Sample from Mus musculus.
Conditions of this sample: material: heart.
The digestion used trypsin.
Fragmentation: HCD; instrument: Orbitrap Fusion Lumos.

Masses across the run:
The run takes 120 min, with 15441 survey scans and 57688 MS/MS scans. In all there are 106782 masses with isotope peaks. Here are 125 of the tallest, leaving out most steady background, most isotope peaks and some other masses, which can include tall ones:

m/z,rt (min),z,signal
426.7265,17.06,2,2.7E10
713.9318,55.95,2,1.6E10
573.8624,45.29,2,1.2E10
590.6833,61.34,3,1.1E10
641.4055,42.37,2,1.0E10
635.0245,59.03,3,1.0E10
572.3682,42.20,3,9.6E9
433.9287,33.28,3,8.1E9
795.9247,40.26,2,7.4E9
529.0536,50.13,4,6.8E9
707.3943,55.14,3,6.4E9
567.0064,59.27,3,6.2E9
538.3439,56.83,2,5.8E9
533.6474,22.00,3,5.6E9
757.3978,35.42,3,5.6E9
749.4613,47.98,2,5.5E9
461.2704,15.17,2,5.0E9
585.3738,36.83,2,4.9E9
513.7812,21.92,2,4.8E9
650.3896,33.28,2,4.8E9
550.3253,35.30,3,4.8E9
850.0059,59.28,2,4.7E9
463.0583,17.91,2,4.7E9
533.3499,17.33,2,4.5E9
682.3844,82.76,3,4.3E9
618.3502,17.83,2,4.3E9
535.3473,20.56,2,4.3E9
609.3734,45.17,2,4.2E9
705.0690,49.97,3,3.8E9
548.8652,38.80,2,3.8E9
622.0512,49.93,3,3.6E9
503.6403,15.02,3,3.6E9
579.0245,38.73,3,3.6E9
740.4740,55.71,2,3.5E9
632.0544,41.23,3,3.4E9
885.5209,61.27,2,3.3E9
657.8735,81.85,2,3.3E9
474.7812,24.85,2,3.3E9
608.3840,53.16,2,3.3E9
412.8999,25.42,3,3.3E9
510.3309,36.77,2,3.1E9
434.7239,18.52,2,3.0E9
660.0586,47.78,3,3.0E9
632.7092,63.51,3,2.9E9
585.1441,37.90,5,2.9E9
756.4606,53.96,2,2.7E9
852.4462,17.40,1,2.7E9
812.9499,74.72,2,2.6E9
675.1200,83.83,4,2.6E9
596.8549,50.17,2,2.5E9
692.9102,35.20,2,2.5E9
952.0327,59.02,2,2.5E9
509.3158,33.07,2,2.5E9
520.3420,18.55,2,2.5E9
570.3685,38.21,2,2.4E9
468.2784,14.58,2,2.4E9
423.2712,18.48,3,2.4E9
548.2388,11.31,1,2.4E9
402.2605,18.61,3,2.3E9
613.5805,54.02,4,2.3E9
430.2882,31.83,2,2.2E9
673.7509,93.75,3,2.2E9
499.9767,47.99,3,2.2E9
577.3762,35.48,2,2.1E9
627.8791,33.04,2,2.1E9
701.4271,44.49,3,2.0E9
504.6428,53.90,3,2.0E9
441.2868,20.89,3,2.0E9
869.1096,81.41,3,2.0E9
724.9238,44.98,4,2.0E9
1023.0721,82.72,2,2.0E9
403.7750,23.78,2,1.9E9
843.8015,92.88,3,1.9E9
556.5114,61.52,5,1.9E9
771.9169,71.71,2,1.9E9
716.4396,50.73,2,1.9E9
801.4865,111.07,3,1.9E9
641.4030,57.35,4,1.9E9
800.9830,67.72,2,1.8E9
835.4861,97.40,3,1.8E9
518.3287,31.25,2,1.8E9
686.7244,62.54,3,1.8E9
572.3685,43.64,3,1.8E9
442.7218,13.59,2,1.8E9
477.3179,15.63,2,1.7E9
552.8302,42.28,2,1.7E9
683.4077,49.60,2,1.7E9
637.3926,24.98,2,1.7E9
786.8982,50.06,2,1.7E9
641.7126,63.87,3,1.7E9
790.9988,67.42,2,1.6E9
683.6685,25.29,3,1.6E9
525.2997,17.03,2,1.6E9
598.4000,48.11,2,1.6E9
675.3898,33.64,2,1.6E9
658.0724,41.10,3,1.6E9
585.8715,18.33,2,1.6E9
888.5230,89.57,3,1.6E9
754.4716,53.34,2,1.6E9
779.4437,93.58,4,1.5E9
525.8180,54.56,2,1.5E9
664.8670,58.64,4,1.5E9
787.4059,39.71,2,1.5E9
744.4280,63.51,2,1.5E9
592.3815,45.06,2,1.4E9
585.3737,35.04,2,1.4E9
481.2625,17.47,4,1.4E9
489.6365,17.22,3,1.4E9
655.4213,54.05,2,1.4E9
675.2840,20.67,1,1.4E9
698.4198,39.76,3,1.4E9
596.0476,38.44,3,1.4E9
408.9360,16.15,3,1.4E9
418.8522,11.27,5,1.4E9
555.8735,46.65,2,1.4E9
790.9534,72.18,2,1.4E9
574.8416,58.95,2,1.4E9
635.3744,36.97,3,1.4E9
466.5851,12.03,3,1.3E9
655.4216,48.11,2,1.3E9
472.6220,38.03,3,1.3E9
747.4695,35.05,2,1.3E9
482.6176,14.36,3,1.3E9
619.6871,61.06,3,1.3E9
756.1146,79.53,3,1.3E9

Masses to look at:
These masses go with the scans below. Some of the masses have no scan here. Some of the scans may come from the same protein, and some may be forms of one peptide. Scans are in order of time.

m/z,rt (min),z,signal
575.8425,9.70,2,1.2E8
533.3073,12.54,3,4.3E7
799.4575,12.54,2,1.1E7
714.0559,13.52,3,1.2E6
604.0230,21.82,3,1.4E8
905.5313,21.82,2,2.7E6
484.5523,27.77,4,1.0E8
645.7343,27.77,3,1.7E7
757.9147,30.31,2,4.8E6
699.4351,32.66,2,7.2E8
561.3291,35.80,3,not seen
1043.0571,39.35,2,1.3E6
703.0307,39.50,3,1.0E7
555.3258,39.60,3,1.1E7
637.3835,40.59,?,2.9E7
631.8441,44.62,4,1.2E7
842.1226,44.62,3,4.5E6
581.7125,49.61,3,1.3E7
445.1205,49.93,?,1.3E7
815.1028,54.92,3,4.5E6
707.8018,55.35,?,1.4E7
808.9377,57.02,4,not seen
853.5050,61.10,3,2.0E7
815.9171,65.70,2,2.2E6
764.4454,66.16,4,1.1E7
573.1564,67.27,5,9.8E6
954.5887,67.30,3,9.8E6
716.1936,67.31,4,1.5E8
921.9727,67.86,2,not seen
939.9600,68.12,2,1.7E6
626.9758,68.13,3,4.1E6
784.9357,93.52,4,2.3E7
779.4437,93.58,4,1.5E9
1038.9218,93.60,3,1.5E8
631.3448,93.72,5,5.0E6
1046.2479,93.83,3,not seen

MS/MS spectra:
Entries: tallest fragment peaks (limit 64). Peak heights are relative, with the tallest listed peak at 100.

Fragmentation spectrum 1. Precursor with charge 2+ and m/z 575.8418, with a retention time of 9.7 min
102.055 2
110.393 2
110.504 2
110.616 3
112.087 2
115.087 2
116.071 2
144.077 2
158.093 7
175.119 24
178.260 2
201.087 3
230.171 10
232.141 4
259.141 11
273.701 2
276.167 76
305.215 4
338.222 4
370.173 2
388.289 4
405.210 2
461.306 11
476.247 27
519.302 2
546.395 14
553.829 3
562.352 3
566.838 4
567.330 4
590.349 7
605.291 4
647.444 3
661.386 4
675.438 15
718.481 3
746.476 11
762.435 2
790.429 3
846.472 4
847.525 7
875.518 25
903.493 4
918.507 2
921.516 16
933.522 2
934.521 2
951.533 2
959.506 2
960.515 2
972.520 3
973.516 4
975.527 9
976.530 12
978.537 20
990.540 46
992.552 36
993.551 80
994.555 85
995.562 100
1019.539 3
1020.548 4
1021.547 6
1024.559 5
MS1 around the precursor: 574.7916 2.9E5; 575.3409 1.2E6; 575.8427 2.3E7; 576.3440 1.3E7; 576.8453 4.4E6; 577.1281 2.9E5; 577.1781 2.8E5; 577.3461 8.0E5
What each peak is:
  175.12 y1
  276.17 y2
  405.21 y3
  476.25 y4
  605.29 y5
  519.30 y6^2+
  546.40 b2
  675.44 b3
  746.48 b4
  875.52 b5
  158.09 y1-NH3
  259.14 y2-NH3
  647.44 a3
  718.48 a4
  847.53 a5
  566.84 precursor-H2O^2+
  567.33 precursor-NH3^2+
  762.44 internal K(+304.21)EAE
  102.06 imm(E)
  112.09 imm(R-NH3)
  305.22 intact tag
Peptide call: LK(+304.21)EAETR (0.99)

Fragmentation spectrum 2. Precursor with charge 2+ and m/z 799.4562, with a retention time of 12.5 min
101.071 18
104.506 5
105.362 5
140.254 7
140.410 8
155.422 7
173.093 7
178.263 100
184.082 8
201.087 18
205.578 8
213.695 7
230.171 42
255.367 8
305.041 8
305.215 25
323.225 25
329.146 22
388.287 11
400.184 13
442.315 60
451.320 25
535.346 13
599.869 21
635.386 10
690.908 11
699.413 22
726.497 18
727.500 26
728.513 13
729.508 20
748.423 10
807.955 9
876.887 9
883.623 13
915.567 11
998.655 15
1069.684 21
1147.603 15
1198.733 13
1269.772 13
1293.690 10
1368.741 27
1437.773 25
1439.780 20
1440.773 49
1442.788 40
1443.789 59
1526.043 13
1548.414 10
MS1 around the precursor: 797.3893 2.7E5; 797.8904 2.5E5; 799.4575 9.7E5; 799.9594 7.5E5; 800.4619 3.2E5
What each peak is:
  451.32 y1
  883.62 y2
  998.66 y3
  1069.68 y4
  535.35 y4^2+
  1198.73 y5
  599.87 y5^2+
  1269.77 y6
  635.39 y6^2+
  699.41 y7^2+
  201.09 b2
  329.15 b3
  400.18 b4
  1147.60 b8
  690.91 y7-NH3^2+
  173.09 a2
  101.07 imm(Q)
  305.22 intact tag
Peptide call: AEQAEADK(+304.21)K(+304.21) (0.99)

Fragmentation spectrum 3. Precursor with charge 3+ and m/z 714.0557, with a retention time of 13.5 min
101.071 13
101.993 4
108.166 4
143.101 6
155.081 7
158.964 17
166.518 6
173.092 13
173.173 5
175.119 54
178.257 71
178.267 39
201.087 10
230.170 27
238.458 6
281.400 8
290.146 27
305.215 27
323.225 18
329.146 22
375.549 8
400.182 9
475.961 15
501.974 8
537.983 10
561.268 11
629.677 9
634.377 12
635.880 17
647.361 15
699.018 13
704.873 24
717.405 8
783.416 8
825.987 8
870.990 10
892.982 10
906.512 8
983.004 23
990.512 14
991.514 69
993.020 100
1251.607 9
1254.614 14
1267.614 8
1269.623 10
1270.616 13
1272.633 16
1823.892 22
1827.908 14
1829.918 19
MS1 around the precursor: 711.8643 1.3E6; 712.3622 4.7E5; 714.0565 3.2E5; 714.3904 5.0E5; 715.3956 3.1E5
Against scan 2, the neutral mass is about 542.25 Da heavier. Shared peaks include that scan's b2, b3 and b4. Moved by the same mass, divided by the ion's charge: that scan's y5^2+ to 870.99 (y10^2+ here), y6^2+ to 906.51 (y11^2+ here).
What each peak is:
  175.12 y1
  290.15 y2
  561.27 y5
  870.99 y10^2+
  906.51 y11^2+
  647.36 y12^3+
  201.09 b2
  329.15 b3
  400.18 b4
  173.09 a2
  101.07 imm(Q)
  305.22 intact tag
Peptide call: AEQAEADK(+304.21)K(+304.21)AAEDR (0.85); alternatively another sequence or form (0.15)

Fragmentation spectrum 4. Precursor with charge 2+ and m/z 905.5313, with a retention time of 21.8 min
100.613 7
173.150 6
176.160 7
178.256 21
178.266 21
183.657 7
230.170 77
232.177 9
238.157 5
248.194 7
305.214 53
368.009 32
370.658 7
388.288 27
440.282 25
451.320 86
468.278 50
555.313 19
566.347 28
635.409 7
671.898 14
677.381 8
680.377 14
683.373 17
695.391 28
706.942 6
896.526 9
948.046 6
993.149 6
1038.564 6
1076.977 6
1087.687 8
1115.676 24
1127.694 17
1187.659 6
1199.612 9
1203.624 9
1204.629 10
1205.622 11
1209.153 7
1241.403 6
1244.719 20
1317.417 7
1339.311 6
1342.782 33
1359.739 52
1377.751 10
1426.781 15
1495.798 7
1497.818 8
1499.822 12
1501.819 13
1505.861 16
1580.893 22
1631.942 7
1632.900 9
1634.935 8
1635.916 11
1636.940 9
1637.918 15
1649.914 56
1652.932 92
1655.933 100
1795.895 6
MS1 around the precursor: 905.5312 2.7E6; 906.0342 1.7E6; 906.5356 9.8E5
What each peak is:
  451.32 y1
  566.35 y2
  695.39 y3
  1127.69 y4
  1342.78 y6
  671.90 y6^2+
  468.28 b1
  555.31 b2
  683.37 b3
  1115.68 b4
  1244.72 b5
  1359.74 b6
  680.38 b6^2+
  677.38 y3-H2O
  440.28 a1
  896.53 precursor-H2O^2+
  305.21 intact tag
Peptide call: (+304.21)-YSQK(+304.21)EDK(+304.21) (0.99)

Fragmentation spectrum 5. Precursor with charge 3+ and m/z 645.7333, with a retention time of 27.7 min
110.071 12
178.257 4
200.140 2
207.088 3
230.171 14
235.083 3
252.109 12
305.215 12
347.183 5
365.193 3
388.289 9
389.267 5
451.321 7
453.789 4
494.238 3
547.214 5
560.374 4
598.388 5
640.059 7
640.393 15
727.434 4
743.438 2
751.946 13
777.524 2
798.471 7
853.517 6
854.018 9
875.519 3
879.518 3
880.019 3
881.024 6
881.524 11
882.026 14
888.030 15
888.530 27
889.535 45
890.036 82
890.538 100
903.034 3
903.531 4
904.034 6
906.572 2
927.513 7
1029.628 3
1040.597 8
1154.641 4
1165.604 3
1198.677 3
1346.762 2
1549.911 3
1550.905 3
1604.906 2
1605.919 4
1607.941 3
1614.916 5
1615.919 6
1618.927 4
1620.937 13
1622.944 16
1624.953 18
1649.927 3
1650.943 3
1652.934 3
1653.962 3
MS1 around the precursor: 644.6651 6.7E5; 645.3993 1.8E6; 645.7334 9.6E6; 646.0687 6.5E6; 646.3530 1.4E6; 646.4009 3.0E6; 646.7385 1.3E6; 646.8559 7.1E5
What each peak is:
  451.32 y1
  777.52 y4
  389.27 y4^2+
  906.57 y5
  453.79 y5^2+
  1198.68 y7
  1029.63 b3
  640.06 precursor-NH3^3+
  305.22 intact tag
  640.39 precursor-NH3^3+ isotope
Peptide call: (+304.21)-K(+304.21)YEEVARK(+304.21) (0.90)

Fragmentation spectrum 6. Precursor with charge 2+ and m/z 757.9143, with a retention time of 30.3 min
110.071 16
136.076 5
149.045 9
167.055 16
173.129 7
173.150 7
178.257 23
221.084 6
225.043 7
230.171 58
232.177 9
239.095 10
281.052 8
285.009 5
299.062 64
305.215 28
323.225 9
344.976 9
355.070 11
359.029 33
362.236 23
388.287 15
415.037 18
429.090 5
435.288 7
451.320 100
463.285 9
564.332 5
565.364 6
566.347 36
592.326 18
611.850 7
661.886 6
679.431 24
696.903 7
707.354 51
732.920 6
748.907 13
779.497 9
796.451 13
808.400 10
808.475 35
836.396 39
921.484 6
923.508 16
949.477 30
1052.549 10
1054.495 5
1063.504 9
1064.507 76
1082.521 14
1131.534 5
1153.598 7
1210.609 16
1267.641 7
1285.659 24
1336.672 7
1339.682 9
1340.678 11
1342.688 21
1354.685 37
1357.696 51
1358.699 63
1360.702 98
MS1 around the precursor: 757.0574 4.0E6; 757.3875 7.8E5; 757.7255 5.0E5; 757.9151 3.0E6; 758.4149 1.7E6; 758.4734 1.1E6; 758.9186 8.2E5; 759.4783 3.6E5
What each peak is:
  451.32 y1
  566.35 y2
  679.43 y3
  808.48 y4
  923.51 y5
  1052.55 y6
  1153.60 y7
  362.24 b1
  463.29 b2
  592.33 b3
  707.35 b4
  836.40 b5
  949.48 b6
  1064.51 b7
  435.29 a2
  564.33 a3
  808.40 a5
  921.48 a6
  748.91 precursor-H2O^2+
  305.22 intact tag
Peptide call: (+304.21)-GTEDELDK(+304.21) (0.99)

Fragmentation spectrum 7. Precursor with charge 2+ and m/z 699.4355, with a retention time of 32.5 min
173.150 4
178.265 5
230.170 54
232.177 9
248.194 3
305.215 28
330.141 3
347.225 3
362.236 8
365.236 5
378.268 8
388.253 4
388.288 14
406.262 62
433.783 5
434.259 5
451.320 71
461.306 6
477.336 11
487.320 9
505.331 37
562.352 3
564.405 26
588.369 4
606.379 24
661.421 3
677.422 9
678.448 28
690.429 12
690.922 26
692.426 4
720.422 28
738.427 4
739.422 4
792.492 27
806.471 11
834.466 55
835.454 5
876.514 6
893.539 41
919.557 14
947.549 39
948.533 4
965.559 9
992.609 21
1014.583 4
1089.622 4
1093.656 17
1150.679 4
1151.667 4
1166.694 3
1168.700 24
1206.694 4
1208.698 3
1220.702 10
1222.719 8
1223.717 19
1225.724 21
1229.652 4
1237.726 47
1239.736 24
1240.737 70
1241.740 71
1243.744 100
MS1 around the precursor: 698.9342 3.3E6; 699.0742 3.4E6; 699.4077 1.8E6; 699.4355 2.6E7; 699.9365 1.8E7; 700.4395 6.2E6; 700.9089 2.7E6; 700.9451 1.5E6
What each peak is:
  451.32 y1
  564.41 y2
  678.45 y3
  792.49 y4
  893.54 y5
  992.61 y6
  406.26 b1
  505.33 b2
  606.38 b3
  720.42 b4
  834.47 b5
  947.55 b6
  661.42 y3-NH3
  876.51 y5-NH3
  487.32 b2-H2O
  588.37 b3-H2O
  378.27 a1
  477.34 a2
  692.43 a4
  806.47 a5
  919.56 a6
  690.43 precursor-H2O^2+
  690.92 precursor-NH3^2+
  330.14 internal TNN
  305.22 intact tag
Peptide call: (+304.21)-TVTNNLK(+304.21) (0.99)

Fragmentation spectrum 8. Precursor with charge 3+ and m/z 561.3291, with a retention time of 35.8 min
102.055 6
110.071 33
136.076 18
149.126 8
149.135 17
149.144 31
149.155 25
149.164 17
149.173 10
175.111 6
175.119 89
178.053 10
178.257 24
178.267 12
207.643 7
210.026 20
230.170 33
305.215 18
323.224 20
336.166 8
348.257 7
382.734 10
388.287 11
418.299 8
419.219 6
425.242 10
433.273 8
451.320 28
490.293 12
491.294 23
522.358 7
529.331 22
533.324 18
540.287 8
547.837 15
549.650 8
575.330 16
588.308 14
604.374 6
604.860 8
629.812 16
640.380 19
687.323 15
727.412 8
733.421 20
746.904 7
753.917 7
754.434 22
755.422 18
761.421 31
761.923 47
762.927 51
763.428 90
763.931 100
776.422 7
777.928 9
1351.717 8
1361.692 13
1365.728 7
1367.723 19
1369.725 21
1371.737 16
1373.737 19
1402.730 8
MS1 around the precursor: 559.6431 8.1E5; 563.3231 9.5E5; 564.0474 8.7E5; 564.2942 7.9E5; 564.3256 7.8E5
What each peak is:
  175.12 y1
  588.31 y5
  575.33 y7^2+
  418.30 b1
  533.32 b2
  547.84 b4^2+
  604.86 b5^2+
  640.38 b6^2+
  754.43 b8^2+
  102.06 imm(E)
  305.22 intact tag
Peptide call: (+304.21)-LDK(+304.21)ENAIDR (0.50); alternatively (+304.21)-LDK(+304.21)ENALDR (0.50)
These differ only by I and L, which have the same mass.

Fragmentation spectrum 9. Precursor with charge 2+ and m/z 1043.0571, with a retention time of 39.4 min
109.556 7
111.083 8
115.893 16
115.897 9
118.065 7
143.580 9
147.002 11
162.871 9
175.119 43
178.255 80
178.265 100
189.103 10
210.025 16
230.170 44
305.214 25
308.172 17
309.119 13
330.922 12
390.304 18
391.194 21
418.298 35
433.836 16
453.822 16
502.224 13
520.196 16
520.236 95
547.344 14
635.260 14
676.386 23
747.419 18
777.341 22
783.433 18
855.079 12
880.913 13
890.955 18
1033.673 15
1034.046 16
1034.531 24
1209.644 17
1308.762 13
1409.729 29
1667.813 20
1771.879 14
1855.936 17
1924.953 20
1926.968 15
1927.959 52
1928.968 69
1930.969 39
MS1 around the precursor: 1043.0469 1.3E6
What each peak is:
  175.12 y1
  391.19 y3
  520.24 y4
  635.26 y5
  777.34 y7
  1209.64 y8
  1409.73 y10
  1667.81 y12
  418.30 b1
  547.34 b2
  676.39 b3
  747.42 b4
  1308.76 b6
  783.43 b9^2+
  502.22 y4-H2O
  390.30 a1
  1034.05 precursor-H2O^2+
  1034.53 precursor-NH3^2+
  305.21 intact tag
Peptide call: (+304.21)-LEEAEK(+304.21)AADESER (0.99)

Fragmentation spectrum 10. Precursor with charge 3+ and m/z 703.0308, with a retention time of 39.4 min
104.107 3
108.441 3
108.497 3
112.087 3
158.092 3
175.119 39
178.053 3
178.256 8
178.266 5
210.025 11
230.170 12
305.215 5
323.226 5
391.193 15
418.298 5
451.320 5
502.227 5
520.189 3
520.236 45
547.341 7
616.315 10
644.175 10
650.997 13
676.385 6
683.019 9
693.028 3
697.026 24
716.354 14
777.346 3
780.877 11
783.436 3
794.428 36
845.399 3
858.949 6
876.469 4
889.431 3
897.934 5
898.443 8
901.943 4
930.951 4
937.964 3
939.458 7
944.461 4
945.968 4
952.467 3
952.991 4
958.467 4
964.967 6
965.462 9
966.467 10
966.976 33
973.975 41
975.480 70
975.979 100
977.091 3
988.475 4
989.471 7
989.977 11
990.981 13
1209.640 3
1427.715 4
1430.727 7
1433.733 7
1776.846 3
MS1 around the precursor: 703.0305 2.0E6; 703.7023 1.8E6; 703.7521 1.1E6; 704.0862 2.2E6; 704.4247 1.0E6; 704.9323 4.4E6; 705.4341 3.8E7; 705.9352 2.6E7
Compared with scan 9, the neutral mass is about 21.97 Da heavier. The peaks in common include that scan's b1, b2, b3, y1, y3, y4 and y8. Shifted by that mass, divided by the ion's charge: that scan's b9^2+ to 794.43.
What each peak is:
  175.12 y1
  391.19 y3
  520.24 y4
  1209.64 y8
  716.35 y10^2+
  780.88 y11^2+
  845.40 y12^2+
  418.30 b1
  547.34 b2
  676.39 b3
  898.44 b5
  794.43 b9^2+
  858.95 b10^2+
  158.09 y1-NH3
  502.23 y4-H2O
  958.47 b12-NH3^2+
  697.03 precursor-H2O^3+
  112.09 imm(R-NH3)
  305.22 intact tag
Peptide call: (+304.21)-LEEAEK(+304.21)AADESER, carrying a sodium ion in place of a proton (+21.982 Da) at an undetermined site (0.90)

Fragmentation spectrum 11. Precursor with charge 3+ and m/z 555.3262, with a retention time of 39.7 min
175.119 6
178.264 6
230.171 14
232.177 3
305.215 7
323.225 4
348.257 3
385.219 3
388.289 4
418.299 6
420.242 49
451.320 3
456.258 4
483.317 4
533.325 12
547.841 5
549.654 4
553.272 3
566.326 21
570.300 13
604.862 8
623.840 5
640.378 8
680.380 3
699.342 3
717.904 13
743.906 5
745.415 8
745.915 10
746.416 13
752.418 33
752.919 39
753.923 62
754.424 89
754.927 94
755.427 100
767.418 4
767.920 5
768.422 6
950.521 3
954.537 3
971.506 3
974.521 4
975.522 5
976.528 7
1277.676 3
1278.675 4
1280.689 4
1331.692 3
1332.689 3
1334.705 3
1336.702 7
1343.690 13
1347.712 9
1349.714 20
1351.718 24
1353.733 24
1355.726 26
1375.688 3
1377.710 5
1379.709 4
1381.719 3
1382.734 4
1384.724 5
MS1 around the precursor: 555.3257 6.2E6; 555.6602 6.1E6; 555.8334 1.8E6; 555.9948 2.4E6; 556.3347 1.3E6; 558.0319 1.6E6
What each peak is:
  175.12 y1
  385.22 y3
  456.26 y4
  570.30 y5
  699.34 y6
  566.33 y7^2+
  623.84 y8^2+
  418.30 b1
  533.33 b2
  483.32 b3^2+
  547.84 b4^2+
  604.86 b5^2+
  640.38 b6^2+
  553.27 y5-NH3
  549.65 precursor-NH3^3+
  305.22 intact tag
Peptide call: (+304.21)-LDK(+304.21)ENAID(-18.01)R (0.20); alternatively (+304.21)-LDK(+304.21)ENALD(-18.01)R (0.20); alternatively another sequence or form (0.60)
These differ only by I and L, which have the same mass.

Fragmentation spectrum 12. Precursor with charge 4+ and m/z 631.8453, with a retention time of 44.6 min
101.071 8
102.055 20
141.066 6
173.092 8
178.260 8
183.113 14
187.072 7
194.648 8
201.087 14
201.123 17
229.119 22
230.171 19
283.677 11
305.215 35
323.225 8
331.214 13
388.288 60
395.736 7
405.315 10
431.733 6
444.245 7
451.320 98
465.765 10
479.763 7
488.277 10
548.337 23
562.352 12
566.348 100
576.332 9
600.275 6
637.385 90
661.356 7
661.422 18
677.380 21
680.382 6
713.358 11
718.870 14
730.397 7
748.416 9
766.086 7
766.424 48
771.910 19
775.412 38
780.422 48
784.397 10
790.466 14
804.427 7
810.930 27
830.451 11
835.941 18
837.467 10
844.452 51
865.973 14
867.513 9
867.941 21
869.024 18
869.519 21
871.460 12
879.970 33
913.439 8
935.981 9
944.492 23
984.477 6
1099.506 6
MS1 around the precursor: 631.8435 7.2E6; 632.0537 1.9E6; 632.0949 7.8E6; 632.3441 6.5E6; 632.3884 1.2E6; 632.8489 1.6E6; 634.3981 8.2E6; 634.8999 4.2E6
What each peak is:
  451.32 y1
  566.35 y2
  283.68 y2^2+
  637.39 y3
  766.42 y4
  837.47 y5
  661.36 y9^2+
  718.87 y10^2+
  775.41 y11^2+
  810.93 y12^2+
  766.09 y15^3+
  804.43 y16^3+
  229.12 b2
  661.42 b3
  331.21 b3^2+
  790.47 b4
  395.74 b4^2+
  488.28 b6^2+
  680.38 b9^2+
  780.42 b11^2+
  844.45 b12^2+
  879.97 b13^2+
  944.49 b14^2+
  548.34 y2-H2O
  748.42 y4-H2O
  444.25 b5-NH3^2+
  479.76 b6-NH3^2+
  771.91 b11-NH3^2+
  835.94 b12-NH3^2+
  871.46 b13-NH3^2+
  935.98 b14-NH3^2+
  201.12 a2
  173.09 internal AE-CO
  187.07 internal AD
  201.09 internal AE
  562.35 internal K(+304.21)E
  677.38 internal DK(+304.21)E
  101.07 imm(Q)
  102.06 imm(E)
  305.22 intact tag
Peptide call: LDK(+304.21)ENAIDRAEQAEADK(+304.21) (0.50); alternatively LDK(+304.21)ENALDRAEQAEADK(+304.21) (0.50)
These differ only by I and L, which have the same mass.

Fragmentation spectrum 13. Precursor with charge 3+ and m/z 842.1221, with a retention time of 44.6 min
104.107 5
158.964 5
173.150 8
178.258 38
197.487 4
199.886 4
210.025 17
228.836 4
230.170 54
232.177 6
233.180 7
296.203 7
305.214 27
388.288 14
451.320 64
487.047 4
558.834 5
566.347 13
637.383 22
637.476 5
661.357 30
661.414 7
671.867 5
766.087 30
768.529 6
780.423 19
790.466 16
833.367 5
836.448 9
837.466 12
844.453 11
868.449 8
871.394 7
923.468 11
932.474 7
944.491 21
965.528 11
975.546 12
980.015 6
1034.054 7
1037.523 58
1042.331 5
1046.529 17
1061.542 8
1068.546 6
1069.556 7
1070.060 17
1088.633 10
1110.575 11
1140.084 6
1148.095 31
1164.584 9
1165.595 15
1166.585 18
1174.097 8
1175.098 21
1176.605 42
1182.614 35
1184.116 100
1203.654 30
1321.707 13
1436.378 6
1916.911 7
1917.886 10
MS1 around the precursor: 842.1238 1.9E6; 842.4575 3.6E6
What each peak is:
  451.32 y1
  566.35 y2
  637.38 y3
  837.47 y5
  965.53 y6
  1165.60 y8
  1321.71 y9
  661.36 y9^2+
  932.47 y14^2+
  766.09 y15^3+
  661.41 b3
  790.47 b4
  975.55 b6
  1088.63 b7
  1203.65 b8
  780.42 b11^2+
  844.45 b12^2+
  944.49 b14^2+
  980.02 b15^2+
  1037.52 b16^2+
  923.47 y14-H2O^2+
  671.87 b9-NH3^2+
  836.45 precursor-NH3^3+
  305.21 intact tag
Peptide call: LDK(+304.21)ENAIDRAEQAEADK(+304.21) (0.50); alternatively LDK(+304.21)ENALDRAEQAEADK(+304.21) (0.50)
These differ only by I and L, which have the same mass.

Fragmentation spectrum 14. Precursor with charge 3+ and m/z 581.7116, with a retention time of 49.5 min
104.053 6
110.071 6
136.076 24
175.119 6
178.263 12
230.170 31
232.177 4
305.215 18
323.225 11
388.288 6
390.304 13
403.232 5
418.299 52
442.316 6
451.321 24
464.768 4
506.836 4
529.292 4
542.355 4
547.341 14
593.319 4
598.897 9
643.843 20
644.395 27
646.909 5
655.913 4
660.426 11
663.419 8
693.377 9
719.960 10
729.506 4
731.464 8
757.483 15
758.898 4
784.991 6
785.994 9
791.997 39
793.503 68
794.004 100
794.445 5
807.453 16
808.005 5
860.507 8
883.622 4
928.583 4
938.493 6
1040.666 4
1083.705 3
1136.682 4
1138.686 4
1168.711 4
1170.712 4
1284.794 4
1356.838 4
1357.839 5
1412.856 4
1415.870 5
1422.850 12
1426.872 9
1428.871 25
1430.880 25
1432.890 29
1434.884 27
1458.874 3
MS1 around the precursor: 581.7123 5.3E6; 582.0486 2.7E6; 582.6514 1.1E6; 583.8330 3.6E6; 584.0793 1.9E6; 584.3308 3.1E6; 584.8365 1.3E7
What each peak is:
  451.32 y1
  883.62 y2
  442.32 y2^2+
  506.84 y3^2+
  1083.71 y4
  542.36 y4^2+
  598.90 y5^2+
  663.42 y6^2+
  418.30 b1
  547.34 b2
  660.43 b3
  731.46 b4
  860.51 b5
  646.91 b6^2+
  390.30 a1
  305.22 intact tag
Peptide call: (+304.21)-LELAEK(+304.21)K(+304.21) (0.50); alternatively (+304.21)-LEIAEK(+304.21)K(+304.21) (0.50)
These differ only by I and L, which have the same mass.

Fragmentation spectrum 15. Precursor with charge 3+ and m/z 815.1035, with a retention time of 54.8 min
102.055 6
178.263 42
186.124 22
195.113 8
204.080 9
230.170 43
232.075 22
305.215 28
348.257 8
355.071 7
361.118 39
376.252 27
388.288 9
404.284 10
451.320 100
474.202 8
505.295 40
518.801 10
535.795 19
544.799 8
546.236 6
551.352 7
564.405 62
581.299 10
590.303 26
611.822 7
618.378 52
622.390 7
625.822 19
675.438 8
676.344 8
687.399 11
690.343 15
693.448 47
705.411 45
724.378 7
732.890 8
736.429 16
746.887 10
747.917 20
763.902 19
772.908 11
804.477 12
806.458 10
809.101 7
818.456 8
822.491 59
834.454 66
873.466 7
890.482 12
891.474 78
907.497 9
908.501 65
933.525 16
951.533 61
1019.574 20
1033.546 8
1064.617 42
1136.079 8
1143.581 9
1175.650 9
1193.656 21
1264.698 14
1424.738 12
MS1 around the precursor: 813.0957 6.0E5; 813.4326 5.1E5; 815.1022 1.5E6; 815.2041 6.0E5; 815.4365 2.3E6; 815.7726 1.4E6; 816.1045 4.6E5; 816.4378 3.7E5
What each peak is:
  451.32 y1
  564.41 y2
  693.45 y3
  822.49 y4
  951.53 y5
  1064.62 y6
  1193.66 y7
  1264.70 y8
  1424.74 y9
  1019.57 b7
  590.30 b8^2+
  625.82 b9^2+
  690.34 b10^2+
  746.89 b11^2+
  675.44 y3-H2O
  804.48 y4-H2O
  933.53 y5-H2O
  1175.65 y7-H2O
  581.30 b8-H2O^2+
  809.10 precursor-H2O^3+
  361.12 internal C(+57.02)AE
  474.20 internal C(+57.02)AEL
  102.06 imm(E)
  305.22 intact tag
Peptide call: AELSEGK(+304.21)C(+57.02)AELEEELK(+304.21) (0.99)

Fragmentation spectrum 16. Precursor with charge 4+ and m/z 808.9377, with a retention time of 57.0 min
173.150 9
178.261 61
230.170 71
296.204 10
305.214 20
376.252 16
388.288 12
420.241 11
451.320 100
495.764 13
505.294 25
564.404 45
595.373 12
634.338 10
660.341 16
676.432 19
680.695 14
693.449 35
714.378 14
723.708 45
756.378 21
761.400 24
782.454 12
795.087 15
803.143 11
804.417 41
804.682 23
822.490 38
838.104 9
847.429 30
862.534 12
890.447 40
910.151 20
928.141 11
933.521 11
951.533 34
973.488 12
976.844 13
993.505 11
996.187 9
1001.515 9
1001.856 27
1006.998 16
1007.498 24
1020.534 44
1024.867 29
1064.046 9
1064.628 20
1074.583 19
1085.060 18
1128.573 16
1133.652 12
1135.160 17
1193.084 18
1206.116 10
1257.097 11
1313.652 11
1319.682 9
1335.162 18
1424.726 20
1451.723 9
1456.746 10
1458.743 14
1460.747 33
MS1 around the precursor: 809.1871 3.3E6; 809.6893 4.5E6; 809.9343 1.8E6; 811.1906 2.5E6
Compared with scan 15, the neutral mass is about 789.43 Da heavier. The peaks in common include scan 15's y1, y2, y3, y4, y5 and y9. Moved by the same mass, divided by the ion's charge: that scan's b9^2+ to 1020.53 (b13^2+ here), b10^2+ to 1085.06 (b14^2+ here).
What each peak is:
  451.32 y1
  564.40 y2
  693.45 y3
  822.49 y4
  951.53 y5
  1424.73 y9
  910.15 y18^3+
  376.25 b1
  505.29 b2
  634.34 b3
  495.76 b6^2+
  1319.68 b9
  660.34 b9^2+
  1020.53 b13^2+
  680.70 b13^3+
  1085.06 b14^2+
  723.71 b14^3+
  761.40 b15^3+
  1206.12 b16^2+
  804.42 b16^3+
  847.43 b17^3+
  1335.16 b18^2+
  890.45 b18^3+
  928.14 b19^3+
  933.52 y5-H2O
  973.49 b6-NH3
  804.68 precursor-NH3^4+
  305.21 intact tag
Peptide call: (+304.21)-AEERAELSEGK(+304.21)C(+57.02)AELEEELK(+304.21) (0.99)

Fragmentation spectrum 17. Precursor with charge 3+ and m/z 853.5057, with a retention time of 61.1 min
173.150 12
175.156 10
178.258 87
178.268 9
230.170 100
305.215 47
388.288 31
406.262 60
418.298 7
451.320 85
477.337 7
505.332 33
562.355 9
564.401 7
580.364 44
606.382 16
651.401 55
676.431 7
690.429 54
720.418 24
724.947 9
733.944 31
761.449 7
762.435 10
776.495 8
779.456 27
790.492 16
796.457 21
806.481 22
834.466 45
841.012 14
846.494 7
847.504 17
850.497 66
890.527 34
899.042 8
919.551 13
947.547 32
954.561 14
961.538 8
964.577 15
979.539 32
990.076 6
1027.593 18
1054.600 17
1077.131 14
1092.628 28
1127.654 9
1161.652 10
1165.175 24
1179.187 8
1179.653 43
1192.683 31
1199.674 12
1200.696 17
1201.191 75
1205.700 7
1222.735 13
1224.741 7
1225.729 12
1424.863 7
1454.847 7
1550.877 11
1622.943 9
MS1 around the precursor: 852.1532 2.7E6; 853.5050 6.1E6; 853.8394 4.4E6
Against scan 7, the neutral mass is about 1160.64 Da heavier. Recurring here: that scan's b1, b2, b3, b4, b5, b6 and y1.
What each peak is:
  451.32 y1
  580.36 y2
  651.40 y3
  779.46 y4
  850.50 y5
  979.54 y6
  1092.63 y7
  1179.65 y8
  806.48 y9^2+
  1027.59 y13^2+
  1077.13 y14^2+
  406.26 b1
  505.33 b2
  606.38 b3
  720.42 b4
  834.47 b5
  947.55 b6
  690.43 b7^2+
  733.94 b8^2+
  790.49 b9^2+
  890.53 b11^2+
  954.56 b12^2+
  990.08 b13^2+
  1054.60 b14^2+
  562.36 y2-H2O
  761.45 y4-H2O
  762.44 y4-NH3
  961.54 y6-H2O
  1161.65 y8-H2O
  724.95 b8-H2O^2+
  846.49 b10-NH3^2+
  477.34 a2
  919.55 a6
  847.50 precursor-H2O^3+
  305.22 intact tag
Peptide call: (+304.21)-TVTNNLK(+304.21)SLEAQAEK(+304.21) (0.99)

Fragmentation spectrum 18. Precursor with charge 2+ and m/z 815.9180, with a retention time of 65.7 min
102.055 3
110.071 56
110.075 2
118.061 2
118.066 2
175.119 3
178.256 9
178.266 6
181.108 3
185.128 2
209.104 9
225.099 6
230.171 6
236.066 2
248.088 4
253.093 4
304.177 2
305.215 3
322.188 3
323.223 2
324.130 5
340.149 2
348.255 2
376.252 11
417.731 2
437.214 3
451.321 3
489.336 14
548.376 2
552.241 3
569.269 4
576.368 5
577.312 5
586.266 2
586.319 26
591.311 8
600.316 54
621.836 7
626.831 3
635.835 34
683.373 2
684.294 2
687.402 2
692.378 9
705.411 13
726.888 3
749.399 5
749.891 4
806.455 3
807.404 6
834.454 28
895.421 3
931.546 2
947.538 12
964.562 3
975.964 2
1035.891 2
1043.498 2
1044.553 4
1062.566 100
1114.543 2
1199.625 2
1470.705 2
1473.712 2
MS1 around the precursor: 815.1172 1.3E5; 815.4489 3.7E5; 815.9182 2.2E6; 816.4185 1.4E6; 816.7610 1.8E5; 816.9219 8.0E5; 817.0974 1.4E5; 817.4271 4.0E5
What each peak is:
  248.09 y2
  569.27 y5
  684.29 y6
  376.25 b1
  489.34 b2
  576.37 b3
  705.41 b4
  834.45 b5
  947.54 b6
  1062.57 b7
  1199.63 b8
  600.32 b8^2+
  635.84 b9^2+
  692.38 b10^2+
  749.40 b11^2+
  552.24 y5-NH3
  687.40 b4-H2O
  1044.55 b7-H2O
  591.31 b8-H2O^2+
  626.83 b9-H2O^2+
  683.37 b10-H2O^2+
  348.26 a1
  548.38 a3
  806.46 a5
  807.40 precursor-NH3^2+
  181.11 internal HA-CO
  185.13 internal AL
  209.10 internal HA
  225.10 internal DH-CO
  253.09 internal DH
  322.19 internal HAL
  324.13 internal DHA
  437.21 internal LDHA
  102.06 imm(E)
  110.07 imm(H)
  305.22 intact tag
Peptide call: (+304.21)-AISEELDHALND (0.99)

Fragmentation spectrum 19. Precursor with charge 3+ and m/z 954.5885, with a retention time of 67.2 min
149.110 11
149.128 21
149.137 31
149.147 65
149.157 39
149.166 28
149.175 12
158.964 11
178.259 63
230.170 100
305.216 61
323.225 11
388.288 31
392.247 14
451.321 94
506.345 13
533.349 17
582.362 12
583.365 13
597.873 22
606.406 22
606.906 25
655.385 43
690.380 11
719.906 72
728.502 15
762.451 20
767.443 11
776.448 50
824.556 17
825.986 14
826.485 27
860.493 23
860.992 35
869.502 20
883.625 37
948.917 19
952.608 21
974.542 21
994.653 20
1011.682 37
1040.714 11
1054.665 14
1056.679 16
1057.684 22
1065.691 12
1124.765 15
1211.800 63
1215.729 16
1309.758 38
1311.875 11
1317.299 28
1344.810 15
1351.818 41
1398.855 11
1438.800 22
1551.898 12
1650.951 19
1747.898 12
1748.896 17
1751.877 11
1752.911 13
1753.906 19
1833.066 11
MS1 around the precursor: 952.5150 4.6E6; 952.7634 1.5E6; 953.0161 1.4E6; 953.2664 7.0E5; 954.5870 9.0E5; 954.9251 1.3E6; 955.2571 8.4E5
What each peak is:
  451.32 y1
  883.63 y2
  1011.68 y3
  506.35 y3^2+
  1124.77 y4
  1211.80 y5
  606.41 y5^2+
  392.25 b1
  824.56 b2
  952.61 b3
  1065.69 b4
  533.35 b4^2+
  597.87 b5^2+
  1309.76 b6
  655.39 b6^2+
  1438.80 b7
  719.91 b7^2+
  1551.90 b8
  776.45 b8^2+
  1650.95 b9
  825.99 b9^2+
  869.50 b10^2+
  994.65 y3-NH3
  767.44 b8-H2O^2+
  860.49 b10-H2O^2+
  860.99 b10-NH3^2+
  1833.07 b11-H2O
  948.92 precursor-NH3^3+
  305.22 intact tag
  606.91 y5^2+ isotope
Peptide call: (+304.21)-SK(+304.21)QLEDELVSLQK(+304.21)K(+304.21) (0.99)

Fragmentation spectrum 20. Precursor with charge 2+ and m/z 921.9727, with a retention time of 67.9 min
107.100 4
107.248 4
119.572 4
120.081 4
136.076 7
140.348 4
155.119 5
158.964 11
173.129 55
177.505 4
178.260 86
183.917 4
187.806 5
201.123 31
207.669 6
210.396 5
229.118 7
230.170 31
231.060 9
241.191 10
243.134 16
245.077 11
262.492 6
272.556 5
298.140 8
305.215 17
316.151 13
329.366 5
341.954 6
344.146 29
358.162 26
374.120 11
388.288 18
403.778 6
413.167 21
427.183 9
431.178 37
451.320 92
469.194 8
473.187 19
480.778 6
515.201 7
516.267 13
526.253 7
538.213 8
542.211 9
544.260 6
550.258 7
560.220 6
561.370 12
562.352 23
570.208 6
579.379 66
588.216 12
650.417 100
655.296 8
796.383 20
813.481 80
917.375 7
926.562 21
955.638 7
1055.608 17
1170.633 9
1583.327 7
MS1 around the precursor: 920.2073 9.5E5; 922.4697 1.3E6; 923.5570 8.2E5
What each peak is:
  451.32 y1
  579.38 y2
  650.42 y3
  813.48 y4
  926.56 y5
  1055.61 y6
  1170.63 y7
  201.12 b2
  316.15 b3
  431.18 b4
  544.26 b5
  917.38 b8
  561.37 y2-H2O
  562.35 y2-NH3
  298.14 b3-H2O
  413.17 b4-H2O
  526.25 b5-H2O
  655.30 b6-H2O
  173.13 a2
  516.27 a5
  229.12 internal ID
  231.06 internal DD
  243.13 internal LE
  245.08 internal ED
  344.15 internal IDD
  358.16 internal DLE
  374.12 internal EDE
  473.19 internal DDLE
  136.08 imm(Y)
  305.22 intact tag
Peptide call: SIDDLEDELYAQK(+304.21) (0.99)

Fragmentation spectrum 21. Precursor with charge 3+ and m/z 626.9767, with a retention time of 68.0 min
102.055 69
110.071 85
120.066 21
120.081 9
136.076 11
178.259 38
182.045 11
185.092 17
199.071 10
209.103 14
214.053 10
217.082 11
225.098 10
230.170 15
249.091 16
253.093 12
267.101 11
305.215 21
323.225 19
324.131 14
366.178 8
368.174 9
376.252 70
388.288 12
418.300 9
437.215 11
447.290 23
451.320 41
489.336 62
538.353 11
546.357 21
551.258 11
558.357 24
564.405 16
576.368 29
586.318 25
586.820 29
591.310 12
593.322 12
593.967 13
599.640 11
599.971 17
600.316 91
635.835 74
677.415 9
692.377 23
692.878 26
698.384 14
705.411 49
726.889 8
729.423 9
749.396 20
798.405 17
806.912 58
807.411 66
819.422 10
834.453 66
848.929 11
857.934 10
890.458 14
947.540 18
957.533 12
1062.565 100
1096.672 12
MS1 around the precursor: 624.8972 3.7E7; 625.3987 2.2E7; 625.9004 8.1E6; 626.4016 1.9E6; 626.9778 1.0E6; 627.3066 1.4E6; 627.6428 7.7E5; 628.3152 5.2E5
Against scan 18, this peptide measures about 248.09 Da heavier. Shared peaks include that scan's b4, b5, b6, b7, b8^2+, b9^2+, b10^2+ and b11^2+.
What each peak is:
  120.07 y1
  267.10 y2
  376.25 b1
  489.34 b2
  576.37 b3
  705.41 b4
  834.45 b5
  947.54 b6
  1062.57 b7
  600.32 b8^2+
  635.84 b9^2+
  692.38 b10^2+
  749.40 b11^2+
  806.91 b12^2+
  102.06 y1-H2O
  249.09 y2-H2O
  558.36 b3-H2O
  591.31 b8-H2O^2+
  798.41 b12-NH3^2+
  677.42 a4
  199.07 internal SE-H2O
  209.10 internal HA
  217.08 internal SE
  225.10 internal DH-CO
  253.09 internal DH
  324.13 internal DHA
  366.18 internal LDH
  437.22 internal LDHA
  110.07 imm(H)
  305.22 intact tag
  692.88 b10^2+ isotope
  807.41 b12^2+ isotope
Peptide call: (+304.21)-AISEELDHALNDM(+15.99)T (0.99)

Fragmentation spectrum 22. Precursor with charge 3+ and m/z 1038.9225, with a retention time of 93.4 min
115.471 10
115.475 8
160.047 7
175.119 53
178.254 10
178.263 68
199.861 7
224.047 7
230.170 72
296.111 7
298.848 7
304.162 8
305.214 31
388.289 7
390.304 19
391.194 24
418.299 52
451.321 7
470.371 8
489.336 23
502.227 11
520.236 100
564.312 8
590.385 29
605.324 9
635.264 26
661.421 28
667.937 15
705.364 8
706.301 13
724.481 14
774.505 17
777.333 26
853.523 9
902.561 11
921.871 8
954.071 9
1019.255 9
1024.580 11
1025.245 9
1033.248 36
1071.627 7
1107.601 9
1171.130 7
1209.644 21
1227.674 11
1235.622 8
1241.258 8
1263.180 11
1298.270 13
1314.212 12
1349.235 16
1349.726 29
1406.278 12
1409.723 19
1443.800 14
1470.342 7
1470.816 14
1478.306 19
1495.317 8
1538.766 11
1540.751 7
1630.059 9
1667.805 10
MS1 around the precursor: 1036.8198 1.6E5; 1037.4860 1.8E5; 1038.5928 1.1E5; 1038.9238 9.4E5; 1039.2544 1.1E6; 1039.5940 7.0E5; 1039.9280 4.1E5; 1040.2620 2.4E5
Relative to scan 9, the neutral mass is about 1029.65 Da heavier. Shared peaks include scan 9's y1, y3, y4, y5, y7, y8, y10 and y12. Shifted by that mass, divided by the ion's charge: scan 9's b9^2+ to 1298.27 (b16^2+ here).
What each peak is:
  175.12 y1
  304.16 y2
  391.19 y3
  520.24 y4
  635.26 y5
  706.30 y6
  777.33 y7
  1209.64 y8
  605.32 y8^2+
  1409.72 y10
  705.36 y10^2+
  1538.77 y11
  1667.81 y12
  1171.13 y15^2+
  1227.67 y16^2+
  1263.18 y17^2+
  1349.24 y19^2+
  418.30 b1
  489.34 b2
  590.39 b3
  661.42 b4
  774.51 b5
  902.56 b6
  667.94 b7^2+
  724.48 b8^2+
  853.52 b10^2+
  1298.27 b16^2+
  1470.82 b19^2+
  502.23 y4-H2O
  390.30 a1
  1033.25 precursor-NH3^3+
  305.21 intact tag
  1349.73 y19^2+ isotope
Peptide call: (+304.21)-LATALQK(+304.21)LEEAEK(+304.21)AADESER (0.99)

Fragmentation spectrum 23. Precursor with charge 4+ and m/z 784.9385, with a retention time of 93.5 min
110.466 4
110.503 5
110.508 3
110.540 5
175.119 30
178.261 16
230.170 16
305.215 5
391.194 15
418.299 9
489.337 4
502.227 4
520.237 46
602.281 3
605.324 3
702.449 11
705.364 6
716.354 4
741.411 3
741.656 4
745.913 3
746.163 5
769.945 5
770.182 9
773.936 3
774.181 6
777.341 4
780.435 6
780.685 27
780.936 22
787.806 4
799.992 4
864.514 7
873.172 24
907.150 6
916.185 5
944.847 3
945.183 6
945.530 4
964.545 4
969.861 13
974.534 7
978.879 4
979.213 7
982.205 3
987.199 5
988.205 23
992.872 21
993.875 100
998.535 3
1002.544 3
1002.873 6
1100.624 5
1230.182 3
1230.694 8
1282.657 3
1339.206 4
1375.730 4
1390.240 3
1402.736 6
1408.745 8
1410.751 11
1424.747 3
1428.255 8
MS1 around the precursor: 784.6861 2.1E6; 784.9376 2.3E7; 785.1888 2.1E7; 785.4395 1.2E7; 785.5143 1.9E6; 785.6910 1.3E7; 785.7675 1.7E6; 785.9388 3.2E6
Compared with scan 22, this peptide measures about 21.98 Da heavier. The peaks in common include that scan's b1, b2, y1, y3, y4, y7, y8^2+ and y10^2+. Shifted by that mass, divided by the ion's charge: that scan's b10^2+ to 864.51.
What each peak is:
  175.12 y1
  391.19 y3
  520.24 y4
  777.34 y7
  605.32 y8^2+
  705.36 y10^2+
  907.15 y19^3+
  418.30 b1
  489.34 b2
  799.99 b9^2+
  864.51 b10^2+
  964.55 b12^2+
  873.17 b16^3+
  916.19 b17^3+
  988.21 b19^3+
  502.23 y4-H2O
  780.44 precursor-H2O^4+
  780.69 precursor-NH3^4+
  305.22 intact tag
  780.94 precursor-NH3^4+ isotope
Peptide call: (+304.21)-LATALQK(+304.21)LEEAEK(+304.21)AADESER with a sodium ion in place of a proton (+21.982 Da); the site is not settled (0.90)

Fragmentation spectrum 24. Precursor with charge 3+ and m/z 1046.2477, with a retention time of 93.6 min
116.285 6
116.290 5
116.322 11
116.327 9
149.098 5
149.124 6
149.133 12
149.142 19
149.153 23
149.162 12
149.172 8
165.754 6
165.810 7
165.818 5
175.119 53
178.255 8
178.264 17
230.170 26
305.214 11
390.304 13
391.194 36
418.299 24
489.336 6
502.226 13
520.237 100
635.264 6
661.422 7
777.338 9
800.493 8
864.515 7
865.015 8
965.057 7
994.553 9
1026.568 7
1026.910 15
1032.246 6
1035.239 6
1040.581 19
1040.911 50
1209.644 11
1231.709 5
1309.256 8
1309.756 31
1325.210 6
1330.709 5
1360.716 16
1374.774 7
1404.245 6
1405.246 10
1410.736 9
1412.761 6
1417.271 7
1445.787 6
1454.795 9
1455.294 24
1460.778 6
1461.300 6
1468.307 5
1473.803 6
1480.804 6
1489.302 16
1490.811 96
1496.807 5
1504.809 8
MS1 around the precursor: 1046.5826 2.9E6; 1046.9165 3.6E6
The same neutral mass as scan 23, in a different charge state and at about the same time. Recurring here: scan 23's b1, b2, b10^2+, y1, y3, y4 and y7.
What each peak is:
  175.12 y1
  391.19 y3
  520.24 y4
  635.26 y5
  777.34 y7
  1209.64 y8
  418.30 b1
  489.34 b2
  661.42 b4
  864.52 b10^2+
  1309.26 b16^2+
  502.23 y4-H2O
  390.30 a1
  1040.58 precursor-NH3^3+
  305.21 intact tag
  865.02 b10^2+ isotope
  1040.91 precursor-NH3^3+ isotope
Peptide call: (+304.21)-LATALQK(+304.21)LEEAEK(+304.21)AADESER with a sodium ion in place of a proton (+21.982 Da) (unlocalised) (0.90)

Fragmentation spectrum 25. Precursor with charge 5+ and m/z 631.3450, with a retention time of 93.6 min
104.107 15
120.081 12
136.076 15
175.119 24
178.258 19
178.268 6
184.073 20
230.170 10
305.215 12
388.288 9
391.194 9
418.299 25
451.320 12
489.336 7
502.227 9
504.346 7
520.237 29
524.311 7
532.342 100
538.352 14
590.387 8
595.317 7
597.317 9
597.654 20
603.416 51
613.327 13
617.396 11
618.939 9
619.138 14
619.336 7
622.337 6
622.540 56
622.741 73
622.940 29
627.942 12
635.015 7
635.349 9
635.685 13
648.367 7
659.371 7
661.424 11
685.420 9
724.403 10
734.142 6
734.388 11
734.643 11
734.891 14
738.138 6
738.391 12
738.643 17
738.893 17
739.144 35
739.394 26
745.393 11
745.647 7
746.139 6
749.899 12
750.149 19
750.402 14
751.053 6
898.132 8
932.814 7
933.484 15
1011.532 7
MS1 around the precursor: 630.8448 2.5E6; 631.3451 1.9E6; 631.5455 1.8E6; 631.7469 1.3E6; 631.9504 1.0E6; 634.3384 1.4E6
What each peak is:
  175.12 y1
  391.19 y3
  520.24 y4
  751.05 y14^3+
  418.30 b1
  489.34 b2
  590.39 b3
  661.42 b4
  502.23 y4-H2O
  627.94 precursor-NH3^5+
  305.22 intact tag
Peptide call: (+304.21)-LATALQK(+304.21)LEEAEK(+304.21)AADESER, carrying a calcium ion in place of two protons (+37.947 Da) at an undetermined site (0.40); alternatively another sequence or form (0.60)

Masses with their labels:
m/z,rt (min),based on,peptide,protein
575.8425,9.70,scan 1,LK(+304.21)EAETR,Tpm1 (or a close relative)
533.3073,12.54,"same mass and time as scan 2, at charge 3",AEQAEADK(+304.21)K(+304.21),Tpm1 (or a close relative)
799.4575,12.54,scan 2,AEQAEADK(+304.21)K(+304.21),Tpm1 (or a close relative)
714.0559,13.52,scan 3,AEQAEADK(+304.21)K(+304.21)AAEDR,Tpm1
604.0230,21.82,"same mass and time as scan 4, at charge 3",(+304.21)-YSQK(+304.21)EDK(+304.21),Tpm1 (or a close relative)
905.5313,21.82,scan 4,(+304.21)-YSQK(+304.21)EDK(+304.21),Tpm1 (or a close relative)
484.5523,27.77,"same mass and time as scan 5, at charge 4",(+304.21)-K(+304.21)YEEVARK(+304.21),Tpm1 (or a close relative)
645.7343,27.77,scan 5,(+304.21)-K(+304.21)YEEVARK(+304.21),Tpm1 (or a close relative)
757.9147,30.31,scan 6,(+304.21)-GTEDELDK(+304.21),Tpm1 (or a close relative)
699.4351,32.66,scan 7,(+304.21)-TVTNNLK(+304.21),Tpm1
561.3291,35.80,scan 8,(+304.21)-LDK(+304.21)ENAIDR (I or L uncertain),Tpm1 (or a close relative)
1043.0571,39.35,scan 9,(+304.21)-LEEAEK(+304.21)AADESER,Tpm1 (or a close relative)
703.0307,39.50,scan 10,"(+304.21)-LEEAEK(+304.21)AADESER plus a sodium ion in place of a proton (+21.982 Da), site not determined",Tpm1 (or a close relative)
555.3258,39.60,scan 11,(+304.21)-LDK(+304.21)ENAID(-18.01)R (only a guess),"Tpm1 (or a close relative), if the peptide is right"
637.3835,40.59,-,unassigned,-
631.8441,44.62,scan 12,LDK(+304.21)ENAIDRAEQAEADK(+304.21) (I or L uncertain),Tpm1 (or a close relative)
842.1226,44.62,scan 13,LDK(+304.21)ENAIDRAEQAEADK(+304.21) (I or L uncertain),Tpm1 (or a close relative)
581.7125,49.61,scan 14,(+304.21)-LELAEK(+304.21)K(+304.21) (I or L uncertain),Tpm1 (or a close relative)
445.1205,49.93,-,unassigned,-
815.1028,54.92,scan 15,AELSEGK(+304.21)C(+57.02)AELEEELK(+304.21),Tpm1
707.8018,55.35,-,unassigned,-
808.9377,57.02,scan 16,(+304.21)-AEERAELSEGK(+304.21)C(+57.02)AELEEELK(+304.21),Tpm1
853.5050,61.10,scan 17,(+304.21)-TVTNNLK(+304.21)SLEAQAEK(+304.21),Tpm1
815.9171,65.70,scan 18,(+304.21)-AISEELDHALND,Tpm1
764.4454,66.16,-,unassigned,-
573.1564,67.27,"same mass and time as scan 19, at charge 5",(+304.21)-SK(+304.21)QLEDELVSLQK(+304.21)K(+304.21),Tpm1
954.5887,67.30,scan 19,(+304.21)-SK(+304.21)QLEDELVSLQK(+304.21)K(+304.21),Tpm1
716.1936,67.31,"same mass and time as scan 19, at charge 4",(+304.21)-SK(+304.21)QLEDELVSLQK(+304.21)K(+304.21),Tpm1
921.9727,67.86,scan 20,SIDDLEDELYAQK(+304.21),Tpm1
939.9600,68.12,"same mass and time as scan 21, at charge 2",(+304.21)-AISEELDHALNDM(+15.99)T,Tpm1
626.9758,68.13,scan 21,(+304.21)-AISEELDHALNDM(+15.99)T,Tpm1
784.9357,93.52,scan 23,"(+304.21)-LATALQK(+304.21)LEEAEK(+304.21)AADESER and a sodium ion in place of a proton (+21.982 Da), position not fixed by the fragments",Tpm1 (or a close relative)
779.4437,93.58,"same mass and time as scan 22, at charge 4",(+304.21)-LATALQK(+304.21)LEEAEK(+304.21)AADESER,Tpm1 (or a close relative)
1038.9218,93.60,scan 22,(+304.21)-LATALQK(+304.21)LEEAEK(+304.21)AADESER,Tpm1 (or a close relative)
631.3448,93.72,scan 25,(+304.21)-LATALQK(+304.21)LEEAEK(+304.21)AADESER with a calcium ion in place of two protons (+37.947 Da) (unlocalised) (only a guess),"Tpm1 (or a close relative), if the peptide is right"
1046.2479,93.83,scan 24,"(+304.21)-LATALQK(+304.21)LEEAEK(+304.21)AADESER, carrying a sodium ion in place of a proton (+21.982 Da) at an undetermined site",Tpm1 (or a close relative)

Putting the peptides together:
- Scans 1, 2, 3, 4, 5, 6, 7, 8, 9, 10, 12, 13, 14, 15, 16, 17, 18, 19, 20, 21, 22, 23 and 24: 19 peptides of Tropomyosin alpha-1 chain (Tpm1, P58771). These scans cover residues 13-49, 52-59, 71-77, 106-125, 161-168, 179-220, 232-238, 252-264 and 269-282 of its 284 residues. 10 of the peptides could also come from a close relative. Scans 11 and 25 may belong here too.